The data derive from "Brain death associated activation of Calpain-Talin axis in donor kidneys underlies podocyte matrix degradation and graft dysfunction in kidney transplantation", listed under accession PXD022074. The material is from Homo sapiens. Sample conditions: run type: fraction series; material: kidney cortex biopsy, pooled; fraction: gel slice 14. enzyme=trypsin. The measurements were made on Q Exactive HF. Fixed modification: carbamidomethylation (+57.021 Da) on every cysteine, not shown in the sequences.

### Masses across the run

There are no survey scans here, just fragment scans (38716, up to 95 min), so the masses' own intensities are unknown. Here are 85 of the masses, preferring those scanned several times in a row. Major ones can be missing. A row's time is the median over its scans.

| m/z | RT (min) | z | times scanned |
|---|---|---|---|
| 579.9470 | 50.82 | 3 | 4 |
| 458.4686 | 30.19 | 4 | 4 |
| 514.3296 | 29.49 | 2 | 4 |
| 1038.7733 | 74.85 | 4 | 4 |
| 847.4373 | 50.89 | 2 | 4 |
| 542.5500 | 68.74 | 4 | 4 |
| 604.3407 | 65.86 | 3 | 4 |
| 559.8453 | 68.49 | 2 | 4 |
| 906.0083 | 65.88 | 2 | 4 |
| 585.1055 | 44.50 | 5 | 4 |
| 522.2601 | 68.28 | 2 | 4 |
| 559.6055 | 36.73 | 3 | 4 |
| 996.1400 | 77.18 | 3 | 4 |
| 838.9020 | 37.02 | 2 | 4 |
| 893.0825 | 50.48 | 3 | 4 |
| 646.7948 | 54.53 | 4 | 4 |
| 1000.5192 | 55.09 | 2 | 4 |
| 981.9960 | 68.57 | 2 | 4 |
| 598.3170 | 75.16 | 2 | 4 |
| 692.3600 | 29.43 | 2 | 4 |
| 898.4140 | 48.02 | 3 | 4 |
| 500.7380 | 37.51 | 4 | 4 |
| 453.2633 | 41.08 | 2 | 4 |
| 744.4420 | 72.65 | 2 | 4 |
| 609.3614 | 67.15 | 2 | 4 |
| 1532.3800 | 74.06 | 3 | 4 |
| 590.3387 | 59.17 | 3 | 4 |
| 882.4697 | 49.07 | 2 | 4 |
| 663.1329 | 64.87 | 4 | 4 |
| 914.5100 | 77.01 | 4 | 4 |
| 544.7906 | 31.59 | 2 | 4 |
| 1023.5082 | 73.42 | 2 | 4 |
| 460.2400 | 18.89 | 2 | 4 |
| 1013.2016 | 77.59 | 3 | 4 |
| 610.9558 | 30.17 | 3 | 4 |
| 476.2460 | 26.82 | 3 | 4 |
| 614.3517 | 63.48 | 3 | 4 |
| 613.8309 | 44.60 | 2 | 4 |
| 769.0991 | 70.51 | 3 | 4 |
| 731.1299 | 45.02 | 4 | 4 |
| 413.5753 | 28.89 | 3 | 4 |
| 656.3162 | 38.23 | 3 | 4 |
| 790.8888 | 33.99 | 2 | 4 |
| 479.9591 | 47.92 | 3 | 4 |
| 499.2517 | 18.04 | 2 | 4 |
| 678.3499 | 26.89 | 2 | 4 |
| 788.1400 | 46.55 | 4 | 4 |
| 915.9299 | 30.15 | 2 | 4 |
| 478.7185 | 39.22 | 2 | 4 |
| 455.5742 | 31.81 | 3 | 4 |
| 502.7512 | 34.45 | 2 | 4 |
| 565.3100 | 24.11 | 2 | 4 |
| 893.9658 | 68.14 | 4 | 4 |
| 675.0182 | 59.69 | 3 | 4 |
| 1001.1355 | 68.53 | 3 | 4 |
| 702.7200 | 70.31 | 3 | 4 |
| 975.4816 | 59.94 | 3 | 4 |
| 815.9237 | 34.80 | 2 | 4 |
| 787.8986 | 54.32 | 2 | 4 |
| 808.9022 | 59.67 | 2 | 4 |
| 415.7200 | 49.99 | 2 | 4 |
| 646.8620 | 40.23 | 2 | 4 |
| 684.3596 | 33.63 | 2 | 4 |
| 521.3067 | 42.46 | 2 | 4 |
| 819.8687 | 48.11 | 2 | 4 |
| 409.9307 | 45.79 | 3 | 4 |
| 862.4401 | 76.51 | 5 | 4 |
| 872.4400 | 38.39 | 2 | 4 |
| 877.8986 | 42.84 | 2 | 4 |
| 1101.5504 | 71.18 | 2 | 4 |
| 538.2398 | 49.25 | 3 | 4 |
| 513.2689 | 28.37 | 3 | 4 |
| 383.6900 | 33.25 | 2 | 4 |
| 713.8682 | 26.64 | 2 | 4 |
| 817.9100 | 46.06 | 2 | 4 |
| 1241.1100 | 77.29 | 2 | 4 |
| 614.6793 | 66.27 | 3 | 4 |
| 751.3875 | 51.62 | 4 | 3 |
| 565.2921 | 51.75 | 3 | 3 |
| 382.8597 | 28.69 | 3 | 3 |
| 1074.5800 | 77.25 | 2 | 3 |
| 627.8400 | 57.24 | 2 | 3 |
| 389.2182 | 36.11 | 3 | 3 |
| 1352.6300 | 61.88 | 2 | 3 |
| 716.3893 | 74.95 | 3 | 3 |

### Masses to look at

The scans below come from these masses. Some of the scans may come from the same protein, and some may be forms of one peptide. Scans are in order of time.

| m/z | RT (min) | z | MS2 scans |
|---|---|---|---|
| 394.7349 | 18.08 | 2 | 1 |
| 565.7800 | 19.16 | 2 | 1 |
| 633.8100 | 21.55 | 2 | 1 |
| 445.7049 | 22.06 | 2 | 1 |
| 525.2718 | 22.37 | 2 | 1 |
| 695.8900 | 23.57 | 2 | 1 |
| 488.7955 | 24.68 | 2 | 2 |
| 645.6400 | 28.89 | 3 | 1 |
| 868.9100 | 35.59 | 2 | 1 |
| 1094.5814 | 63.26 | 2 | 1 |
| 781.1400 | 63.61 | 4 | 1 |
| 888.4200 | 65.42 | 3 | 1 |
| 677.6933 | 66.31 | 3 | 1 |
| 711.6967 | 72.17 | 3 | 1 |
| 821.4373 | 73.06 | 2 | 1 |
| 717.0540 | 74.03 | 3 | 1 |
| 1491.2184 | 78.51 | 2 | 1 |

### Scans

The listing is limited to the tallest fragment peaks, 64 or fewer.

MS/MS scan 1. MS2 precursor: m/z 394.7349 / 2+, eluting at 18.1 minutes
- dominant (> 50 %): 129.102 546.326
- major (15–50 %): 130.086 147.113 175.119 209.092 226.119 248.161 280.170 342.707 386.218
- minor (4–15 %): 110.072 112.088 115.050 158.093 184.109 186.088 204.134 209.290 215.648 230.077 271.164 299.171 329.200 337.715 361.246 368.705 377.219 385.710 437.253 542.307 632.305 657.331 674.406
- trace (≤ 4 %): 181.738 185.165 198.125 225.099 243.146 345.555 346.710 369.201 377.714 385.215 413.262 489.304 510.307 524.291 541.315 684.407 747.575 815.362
Leading candidate: NKGQLTK 99%
Source protein: Septin-7 (SEPTIN7, Q16181)
Fragment ions: 147.113 (y1) | 248.161 (y2) | 361.246 (y3) | 489.304 (y4) | 546.326 (y5) | 337.715 (y6²⁺) | 243.146 (b2) | 541.315 (b5) | 129.102 (y1-H2O) | 130.086 (y1-NH3) | 329.200 (y6-NH3²⁺) | 226.119 (b2-NH3) | 386.218 (p-NH3²⁺) | 299.171 (int(GQL))

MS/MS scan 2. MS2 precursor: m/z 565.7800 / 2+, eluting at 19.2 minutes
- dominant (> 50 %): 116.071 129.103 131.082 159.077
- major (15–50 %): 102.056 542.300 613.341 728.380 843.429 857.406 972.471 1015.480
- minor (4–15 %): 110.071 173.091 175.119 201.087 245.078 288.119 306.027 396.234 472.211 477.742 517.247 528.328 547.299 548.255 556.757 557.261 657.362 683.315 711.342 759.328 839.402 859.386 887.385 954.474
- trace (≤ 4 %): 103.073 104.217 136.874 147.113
Leading candidate: SAEDAERQKP 90%
Source protein: Protein DDI1 homolog 2 (DDI2, Q5TDH0)
Fragment ions: 116.071 (y1) | 528.328 (y4) | 657.362 (y5) | 843.429 (y7) | 972.471 (y8) | 159.077 (b2) | 288.119 (b3) | 759.328 (b7) | 887.385 (b8) | 1015.480 (b9) | 954.474 (y8-H2O) | 477.742 (y8-H2O²⁺) | 131.082 (a2) | 859.386 (a8) | 557.261 (p-NH3²⁺) | 173.091 (int(AE-CO)) | 201.087 (int(AE)) | 245.078 (int(ED)) | 102.056 (imm(E))

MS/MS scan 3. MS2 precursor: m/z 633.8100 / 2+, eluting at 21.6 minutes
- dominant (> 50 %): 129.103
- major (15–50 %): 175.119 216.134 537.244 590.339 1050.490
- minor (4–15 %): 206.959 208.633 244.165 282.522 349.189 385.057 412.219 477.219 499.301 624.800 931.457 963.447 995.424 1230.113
Leading candidate: SKSEEDWKTR selected as M+1 90%
Source protein: Oxysterol-binding protein-related protein 1 (OSBPL1A, Q9BXW6)
Fragment ions: 175.119 (y1) | 590.339 (y4) | 963.447 (y7) | 1050.490 (y8) | 216.134 (b2) | 537.244 (b9-H2O²⁺) | 624.800 (p-NH3²⁺)

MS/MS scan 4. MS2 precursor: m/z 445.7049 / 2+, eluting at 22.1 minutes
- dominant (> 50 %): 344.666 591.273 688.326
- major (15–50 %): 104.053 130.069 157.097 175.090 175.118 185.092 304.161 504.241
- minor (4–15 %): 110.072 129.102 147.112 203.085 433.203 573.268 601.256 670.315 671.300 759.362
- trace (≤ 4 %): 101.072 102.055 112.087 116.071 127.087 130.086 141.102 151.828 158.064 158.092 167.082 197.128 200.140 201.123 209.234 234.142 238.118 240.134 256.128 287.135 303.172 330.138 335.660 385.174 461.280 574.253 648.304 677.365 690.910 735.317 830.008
Leading candidate: MAPSAEER 99%
Source protein: Acyl-coenzyme A thioesterase 9, mitochondrial (ACOT9, Q9Y305)
Fragment ions: 175.118 (y1) | 304.161 (y2) | 433.203 (y3) | 504.241 (y4) | 591.273 (y5) | 688.326 (y6) | 344.666 (y6²⁺) | 759.362 (y7) | 203.085 (b2) | 158.092 (y1-NH3) | 287.135 (y2-NH3) | 573.268 (y5-H2O) | 670.315 (y6-H2O) | 671.300 (y6-NH3) | 335.660 (y6-H2O²⁺) | 175.090 (a2) | 157.097 (int(PS-CO)) | 167.082 (int(PS-H2O)) | 185.092 (int(PS)) | 238.118 (int(APS-H2O)) | 256.128 (int(APS)) | 385.174 (int(PSAE)) | 102.055 (imm(E)) | 104.053 (imm(M)) | 112.087 (imm(R-NH3))

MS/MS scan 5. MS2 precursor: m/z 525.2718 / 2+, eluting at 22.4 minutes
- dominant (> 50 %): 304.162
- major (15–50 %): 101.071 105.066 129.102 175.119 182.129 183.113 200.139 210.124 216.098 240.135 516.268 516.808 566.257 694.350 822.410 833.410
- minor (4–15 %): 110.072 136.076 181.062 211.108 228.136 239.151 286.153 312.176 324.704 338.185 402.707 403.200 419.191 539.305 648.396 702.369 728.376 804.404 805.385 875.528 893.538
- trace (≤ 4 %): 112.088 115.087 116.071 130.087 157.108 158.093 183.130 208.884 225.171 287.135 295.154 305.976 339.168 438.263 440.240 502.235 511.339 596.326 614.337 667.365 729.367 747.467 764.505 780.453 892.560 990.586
Leading candidate: QVQKFDER 99%
Source protein: Carbonic anhydrase 12 (CA12, O43570)
Fragment ions: 175.119 (y1) | 304.162 (y2) | 419.191 (y3) | 566.257 (y4) | 694.350 (y5) | 822.410 (y6) | 228.136 (b2) | 157.108 (y1-H2O) | 158.093 (y1-NH3) | 286.153 (y2-H2O) | 287.135 (y2-NH3) | 804.404 (y6-H2O) | 805.385 (y6-NH3) | 402.707 (y6-H2O²⁺) | 403.200 (y6-NH3²⁺) | 210.124 (b2-H2O) | 211.108 (b2-NH3) | 338.185 (b3-H2O) | 339.168 (b3-NH3) | 728.376 (b6-H2O) | 101.071 (a1) | 200.139 (a2) | 516.268 (p-H2O²⁺) | 112.088 (imm(R-NH3))
Likely co-fragmented peptide: RILQHVQR (2+, m/z 525.32): 511.339 (b4) | 539.305 (y4) | 648.396 (b5) | 667.365 (y5) | 747.467 (b6) | 780.453 (y6) | 893.538 (y7)

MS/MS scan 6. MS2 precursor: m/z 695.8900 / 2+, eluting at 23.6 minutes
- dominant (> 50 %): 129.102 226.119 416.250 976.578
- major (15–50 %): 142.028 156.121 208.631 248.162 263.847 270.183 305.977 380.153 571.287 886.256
Leading candidate: GDNKGVIYKPATK 90%
Source protein: Carbonic anhydrase 12 (CA12, O43570)
Fragment ions: 248.162 (y2) | 416.250 (y4) | 976.578 (y9) | 571.287 (b6) | 129.102 (y1-H2O) | 270.183 (int(GVI))

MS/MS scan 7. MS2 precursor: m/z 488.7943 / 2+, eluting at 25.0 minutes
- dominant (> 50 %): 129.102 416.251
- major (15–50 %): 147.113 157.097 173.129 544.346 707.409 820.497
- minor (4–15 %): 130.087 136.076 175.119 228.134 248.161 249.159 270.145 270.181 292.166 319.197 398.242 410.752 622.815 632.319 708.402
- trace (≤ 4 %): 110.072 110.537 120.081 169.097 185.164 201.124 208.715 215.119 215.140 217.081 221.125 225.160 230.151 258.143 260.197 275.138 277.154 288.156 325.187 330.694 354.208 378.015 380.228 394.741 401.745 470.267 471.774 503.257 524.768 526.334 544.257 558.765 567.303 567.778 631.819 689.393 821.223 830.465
Compared with scan 6, this peptide measures about 414.19 Da lighter. Shared peaks include scan 6's y2 and y4. Shifted by that mass: that scan's b6 to 157.097 (b2 here).
Leading candidate: GVIYKPATK 99%
Source protein: Carbonic anhydrase 12 (CA12, O43570)
Fragment ions: 147.113 (y1) | 248.161 (y2) | 319.197 (y3) | 416.251 (y4) | 544.346 (y5) | 707.409 (y6) | 354.208 (y6²⁺) | 820.497 (y7) | 410.752 (y7²⁺) | 157.097 (b2) | 270.181 (b3) | 130.087 (y1-NH3) | 230.151 (y2-H2O) | 398.242 (y4-H2O) | 526.334 (y5-H2O) | 689.393 (y6-H2O) | 401.745 (y7-H2O²⁺) | 129.102 (a2) | 169.097 (int(PA)) | 249.159 (int(IY-CO)) | 270.145 (int(PAT)) | 277.154 (int(IY)) | 292.166 (int(YK)) | 136.076 (imm(Y))

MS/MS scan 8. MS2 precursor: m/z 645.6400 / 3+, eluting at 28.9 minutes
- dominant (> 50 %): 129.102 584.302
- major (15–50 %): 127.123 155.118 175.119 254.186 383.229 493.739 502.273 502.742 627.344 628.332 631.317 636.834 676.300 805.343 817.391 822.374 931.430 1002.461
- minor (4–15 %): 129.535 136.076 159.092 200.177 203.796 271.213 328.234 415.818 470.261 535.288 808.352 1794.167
Leading candidate: RQFEDEKANWEAQQR 99%
Source protein: Septin-7 (SEPTIN7, Q16181)
Fragment ions: 175.119 (y1) | 502.273 (y4) | 631.317 (y5) | 817.391 (y6) | 931.430 (y7) | 1002.461 (y8) | 676.300 (b5) | 805.343 (b6) | 502.742 (b8²⁺) | 493.739 (b8-H2O²⁺) | 808.352 (b13-NH3²⁺) | 159.092 (imm(W))

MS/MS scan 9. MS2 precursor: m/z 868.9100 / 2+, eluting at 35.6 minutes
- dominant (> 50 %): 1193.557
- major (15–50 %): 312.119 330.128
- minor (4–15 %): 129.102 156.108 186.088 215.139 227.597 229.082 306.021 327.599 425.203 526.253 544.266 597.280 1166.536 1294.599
Leading candidate: (ac)-ADTLTPEECQQFKK 40%
Source protein: Septin-7 (SEPTIN7, Q16181), if the peptide is right
Fragment ions: 1193.557 (y9) | 597.280 (y9²⁺) | 1294.599 (y10) | 229.082 (b2) | 330.128 (b3) | 544.266 (b5) | 129.102 (y1-H2O) | 312.119 (b3-H2O) | 425.203 (b4-H2O) | 526.253 (b5-H2O) | 215.139 (int(TL))

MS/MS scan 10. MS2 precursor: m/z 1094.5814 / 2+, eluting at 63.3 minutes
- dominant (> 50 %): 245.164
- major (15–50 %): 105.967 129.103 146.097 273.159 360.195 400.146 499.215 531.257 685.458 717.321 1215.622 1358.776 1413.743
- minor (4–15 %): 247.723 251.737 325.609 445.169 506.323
Leading candidate: (+26)-VFSNGADLSGVTEEAPLKLSK 40%
Source protein: Alpha-1-antitrypsin (SERPINA1, P01009), if the peptide is right
Fragment ions: 685.458 (y6) | 1358.776 (y13) | 273.159 (b2) | 360.195 (b3) | 531.257 (b5) | 717.321 (b7) | 129.103 (y1-H2O) | 245.164 (a2)

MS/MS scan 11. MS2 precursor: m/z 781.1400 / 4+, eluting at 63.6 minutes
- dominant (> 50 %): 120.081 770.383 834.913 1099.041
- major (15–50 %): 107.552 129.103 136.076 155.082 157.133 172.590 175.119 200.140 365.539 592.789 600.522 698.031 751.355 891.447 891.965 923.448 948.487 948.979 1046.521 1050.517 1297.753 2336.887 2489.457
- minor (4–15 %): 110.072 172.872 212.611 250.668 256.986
Leading candidate: YKGQEAFVPGFNIEELLPERTAEYYR selected as M+2 85%
Source protein: Carbonic anhydrase 12 (CA12, O43570)
Fragment ions: 175.119 (y1) | 592.789 (y9²⁺) | 770.383 (y12²⁺) | 834.913 (y13²⁺) | 891.447 (y14²⁺) | 948.487 (y15²⁺) | 1050.517 (y17²⁺) | 1099.041 (y18²⁺) | 923.448 (b8) | 155.082 (int(PG)) | 120.081 (imm(F)) | 136.076 (imm(Y))

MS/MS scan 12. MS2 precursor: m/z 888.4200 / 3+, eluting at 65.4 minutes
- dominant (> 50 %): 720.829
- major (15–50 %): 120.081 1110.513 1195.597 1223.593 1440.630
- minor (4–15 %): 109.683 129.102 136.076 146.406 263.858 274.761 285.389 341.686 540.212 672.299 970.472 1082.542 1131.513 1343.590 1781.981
Leading candidate: FENDRTISFIPPDGEFELMSYR 60%
Source protein: AP-1 complex subunit mu-1 (AP1M1, Q9BXS5), if the peptide is right
Fragment ions: 1131.513 (y9) | 1343.590 (y11) | 672.299 (y11²⁺) | 1440.630 (y12) | 720.829 (y12²⁺) | 1110.513 (b9) | 1223.593 (b10) | 120.081 (imm(F)) | 136.076 (imm(Y))

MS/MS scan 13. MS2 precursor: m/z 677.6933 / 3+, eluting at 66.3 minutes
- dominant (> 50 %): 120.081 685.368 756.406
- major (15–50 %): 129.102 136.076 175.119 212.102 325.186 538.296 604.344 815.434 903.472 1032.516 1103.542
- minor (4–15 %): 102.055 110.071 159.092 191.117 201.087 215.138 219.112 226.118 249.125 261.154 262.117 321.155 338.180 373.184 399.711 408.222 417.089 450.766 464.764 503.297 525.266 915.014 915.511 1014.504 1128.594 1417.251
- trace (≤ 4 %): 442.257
Leading candidate: FNKITPNLAEFAFSLYR 99%
Source protein: Alpha-1-antitrypsin (SERPINA1, P01009)
Fragment ions: 175.119 (y1) | 338.180 (y2) | 538.296 (y4) | 685.368 (y5) | 756.406 (y6) | 903.472 (y7) | 1032.516 (y8) | 1103.542 (y9) | 262.117 (b2) | 503.297 (b4) | 604.344 (b5) | 815.434 (b7) | 408.222 (b7²⁺) | 464.764 (b8²⁺) | 1128.594 (b10) | 321.155 (y2-NH3) | 1014.504 (y8-H2O) | 373.184 (b3-NH3) | 399.711 (b7-NH3²⁺) | 191.117 (int(FA-CO)) | 201.087 (int(AE)) | 212.102 (int(PN)) | 215.138 (int(IT)) | 219.112 (int(FA)) | 325.186 (int(PNL)) | 525.266 (int(PNLAE)) | 102.055 (imm(E)) | 120.081 (imm(F)) | 136.076 (imm(Y))

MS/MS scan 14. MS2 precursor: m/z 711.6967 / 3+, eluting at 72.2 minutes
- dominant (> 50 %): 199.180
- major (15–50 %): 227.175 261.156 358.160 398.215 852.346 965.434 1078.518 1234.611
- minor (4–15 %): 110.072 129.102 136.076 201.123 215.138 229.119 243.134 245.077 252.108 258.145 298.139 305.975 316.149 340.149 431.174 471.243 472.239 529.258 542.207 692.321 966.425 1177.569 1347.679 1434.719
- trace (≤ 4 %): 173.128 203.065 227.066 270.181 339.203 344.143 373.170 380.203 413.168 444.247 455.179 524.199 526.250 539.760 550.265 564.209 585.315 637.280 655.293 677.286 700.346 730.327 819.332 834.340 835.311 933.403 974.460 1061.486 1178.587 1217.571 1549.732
Leading candidate: ILEDLDSLGVLICYMHNK 99%
Source protein: Acyl-coenzyme A thioesterase 9, mitochondrial (ACOT9, Q9Y305)
Fragment ions: 261.156 (y2) | 398.215 (y3) | 529.258 (y4) | 692.321 (y5) | 852.346 (y6) | 965.434 (y7) | 1078.518 (y8) | 539.760 (y8²⁺) | 1177.569 (y9) | 1234.611 (y10) | 1347.679 (y11) | 1434.719 (y12) | 1549.732 (y13) | 227.175 (b2) | 471.243 (b4) | 129.102 (y1-H2O) | 380.203 (y3-H2O) | 835.311 (y6-NH3) | 1061.486 (y8-NH3) | 1217.571 (y10-NH3) | 199.180 (a2) | 173.128 (int(SL-CO)) | 201.123 (int(SL)) | 203.065 (int(DS)) | 215.138 (int(LE-CO)) | 227.066 (int(ED-H2O)) | 229.119 (int(DL)) | 243.134 (int(LE)) | 245.077 (int(ED)) | 252.108 (int(HN)) | 258.145 (int(SLG)) | 270.181 (int(LGV)) | 298.139 (int(LDS-H2O)) | 316.149 (int(LDS)) | 340.149 (int(LED-H2O)) | 344.143 (int(DLD)) | 358.160 (int(LED)) | 373.170 (int(DSLG)) | 431.174 (int(DLDS)) | 550.265 (int(LICY)) | 110.072 (imm(H)) | 136.076 (imm(Y))

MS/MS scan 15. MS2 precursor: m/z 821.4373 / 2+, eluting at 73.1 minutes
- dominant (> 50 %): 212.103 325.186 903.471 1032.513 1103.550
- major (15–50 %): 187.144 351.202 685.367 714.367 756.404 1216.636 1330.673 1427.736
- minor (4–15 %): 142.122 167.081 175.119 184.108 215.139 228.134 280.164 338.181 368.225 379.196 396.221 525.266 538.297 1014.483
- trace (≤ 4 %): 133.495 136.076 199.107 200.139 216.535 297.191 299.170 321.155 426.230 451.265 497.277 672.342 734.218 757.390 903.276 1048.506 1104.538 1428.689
Compared with scan 13, this peptide measures about 389.20 Da lighter. Recurring here: that scan's y1, y2, y4, y5, y6, y7, y8 and y9. Moved by the same mass: that scan's b7 to 426.230 (b4 here).
Leading candidate: ITPNLAEFAFSLYR 99%
Source protein: Alpha-1-antitrypsin (SERPINA1, P01009)
Fragment ions: 175.119 (y1) | 338.181 (y2) | 451.265 (y3) | 538.297 (y4) | 685.367 (y5) | 756.404 (y6) | 903.471 (y7) | 1032.513 (y8) | 1103.550 (y9) | 1216.636 (y10) | 1330.673 (y11) | 1427.736 (y12) | 714.367 (y12²⁺) | 215.139 (b2) | 426.230 (b4) | 321.155 (y2-NH3) | 187.144 (a2) | 184.108 (int(PN-CO)) | 199.107 (int(TP)) | 200.139 (int(NL-CO)) | 212.103 (int(PN)) | 228.134 (int(NL)) | 299.170 (int(NLA)) | 325.186 (int(PNL)) | 396.221 (int(PNLA)) | 525.266 (int(PNLAE)) | 136.076 (imm(Y))

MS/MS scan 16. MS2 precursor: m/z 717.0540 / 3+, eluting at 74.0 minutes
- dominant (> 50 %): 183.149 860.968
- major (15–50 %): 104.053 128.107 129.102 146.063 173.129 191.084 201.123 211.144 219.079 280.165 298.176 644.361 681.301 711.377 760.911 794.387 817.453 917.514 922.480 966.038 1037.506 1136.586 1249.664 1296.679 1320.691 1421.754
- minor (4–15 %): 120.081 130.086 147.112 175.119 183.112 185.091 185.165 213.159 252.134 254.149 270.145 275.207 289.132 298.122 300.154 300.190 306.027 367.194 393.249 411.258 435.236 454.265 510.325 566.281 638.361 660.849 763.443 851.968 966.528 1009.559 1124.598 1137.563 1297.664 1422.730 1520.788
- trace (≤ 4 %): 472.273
Leading candidate: MSPLSIVTALVDKIDMCKK 99%
Source protein: Acyl-coenzyme A thioesterase 9, mitochondrial (ACOT9, Q9Y305)
Fragment ions: 147.112 (y1) | 275.207 (y2) | 435.236 (y3) | 566.281 (y4) | 681.301 (y5) | 794.387 (y6) | 922.480 (y7) | 1037.506 (y8) | 1136.586 (y9) | 1249.664 (y10) | 1320.691 (y11) | 660.849 (y11²⁺) | 1421.754 (y12) | 711.377 (y12²⁺) | 1520.788 (y13) | 760.911 (y13²⁺) | 817.453 (y14²⁺) | 860.968 (y15²⁺) | 917.514 (y16²⁺) | 966.038 (y17²⁺) | 644.361 (y17³⁺) | 1009.559 (y18²⁺) | 219.079 (b2) | 129.102 (y1-H2O) | 130.086 (y1-NH3) | 851.968 (y15-H2O²⁺) | 298.122 (b3-H2O) | 191.084 (a2) | 173.129 (int(LS-CO)) | 183.112 (int(LS-H2O)) | 183.149 (int(PL-CO)) | 185.091 (int(SP)) | 185.165 (int(IV-CO)) | 201.123 (int(LS)) | 211.144 (int(PL)) | 213.159 (int(IV)) | 280.165 (int(SPL-H2O)) | 289.132 (int(CK)) | 298.176 (int(SPL)) | 300.190 (int(SIV)) | 411.258 (int(PLSI)) | 510.325 (int(PLSIV)) | 104.053 (imm(M))

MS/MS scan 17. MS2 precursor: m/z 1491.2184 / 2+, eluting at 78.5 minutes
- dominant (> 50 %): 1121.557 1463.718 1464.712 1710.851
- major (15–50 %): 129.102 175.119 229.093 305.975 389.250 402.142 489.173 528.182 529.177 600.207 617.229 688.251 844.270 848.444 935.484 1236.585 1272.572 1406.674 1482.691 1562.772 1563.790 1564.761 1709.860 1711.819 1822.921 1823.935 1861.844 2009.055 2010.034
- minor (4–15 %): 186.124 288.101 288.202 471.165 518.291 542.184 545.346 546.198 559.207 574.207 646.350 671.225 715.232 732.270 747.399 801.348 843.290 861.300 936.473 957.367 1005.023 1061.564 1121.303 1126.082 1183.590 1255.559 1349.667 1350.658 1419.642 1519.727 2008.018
Leading candidate: (ac)-MNNSGADEIGKLFVGGLDWSTTQETLR 99%
Source protein: DAZ-associated protein 1 (DAZAP1, Q96EP5)
Fragment ions: 175.119 (y1) | 288.202 (y2) | 389.250 (y3) | 518.291 (y4) | 646.350 (y5) | 747.399 (y6) | 848.444 (y7) | 935.484 (y8) | 1121.557 (y9) | 1236.585 (y10) | 1349.667 (y11) | 1406.674 (y12) | 1463.718 (y13) | 1562.772 (y14) | 1709.860 (y15) | 1822.921 (y16) | 2008.018 (y18) | 288.101 (b2) | 402.142 (b3) | 489.173 (b4) | 546.198 (b5) | 617.229 (b6) | 732.270 (b7) | 861.300 (b8) | 1272.572 (b12) | 1419.642 (b13) | 471.165 (b4-H2O) | 528.182 (b5-H2O) | 529.177 (b5-NH3) | 600.207 (b6-NH3) | 715.232 (b7-NH3) | 843.290 (b8-H2O) | 844.270 (b8-NH3) | 957.367 (b9-NH3) | 1255.559 (b12-NH3) | 1482.691 (p-NH3²⁺) | 186.124 (int(GK)) | 229.093 (int(NN)) | 1350.658 (y11 M+1) | 1464.712 (y13 M+1) | 1710.851 (y15 M+1) | 1823.935 (y16 M+1)

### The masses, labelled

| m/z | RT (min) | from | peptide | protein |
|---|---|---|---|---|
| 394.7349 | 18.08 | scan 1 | NKGQLTK | SEPTIN7 |
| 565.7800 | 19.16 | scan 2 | SAEDAERQKP | DDI2 |
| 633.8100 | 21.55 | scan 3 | SKSEEDWKTR selected as M+1 | OSBPL1A |
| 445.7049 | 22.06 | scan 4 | MAPSAEER | ACOT9 |
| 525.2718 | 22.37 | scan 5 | QVQKFDER | CA12 |
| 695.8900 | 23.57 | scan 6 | GDNKGVIYKPATK | CA12 |
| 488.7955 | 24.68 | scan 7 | GVIYKPATK | CA12 |
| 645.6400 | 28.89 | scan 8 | RQFEDEKANWEAQQR | SEPTIN7 |
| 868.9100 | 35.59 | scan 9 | (ac)-ADTLTPEECQQFKK (only a guess) | SEPTIN7, if the peptide is right |
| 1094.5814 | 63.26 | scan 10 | (+26)-VFSNGADLSGVTEEAPLKLSK (only a guess) | SERPINA1, if the peptide is right |
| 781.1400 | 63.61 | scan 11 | YKGQEAFVPGFNIEELLPERTAEYYR selected as M+2 | CA12 |
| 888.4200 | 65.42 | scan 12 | FENDRTISFIPPDGEFELMSYR (uncertain) | AP1M1, if the peptide is right |
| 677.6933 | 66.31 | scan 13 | FNKITPNLAEFAFSLYR | SERPINA1 |
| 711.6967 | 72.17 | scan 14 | ILEDLDSLGVLICYMHNK | ACOT9 |
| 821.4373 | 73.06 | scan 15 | ITPNLAEFAFSLYR | SERPINA1 |
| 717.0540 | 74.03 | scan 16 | MSPLSIVTALVDKIDMCKK | ACOT9 |
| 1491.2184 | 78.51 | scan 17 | (ac)-MNNSGADEIGKLFVGGLDWSTTQETLR | DAZAP1 |

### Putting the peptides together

- Scans 1 and 8: 2 peptides of Septin-7 (SEPTIN7, Q16181). These scans cover residues 327-333 and 402-416 of its 437 residues. Scan 9 may belong here too.
- Scans 4, 14 and 16: 3 peptides of Acyl-coenzyme A thioesterase 9, mitochondrial (ACOT9, Q9Y305). These scans cover residues 116-133, 139-157 and 251-258 of its 439 residues.
- Scans 5, 6, 7 and 11: 4 peptides of Carbonic anhydrase 12 (CA12, O43570). These scans cover residues 195-220, 276-283 and 335-347 of its 354 residues.
- Scans 13 and 15: 2 peptides of Alpha-1-antitrypsin (SERPINA1, P01009). These scans cover residues 47-63 of its 418 residues. Scan 10 may belong here too.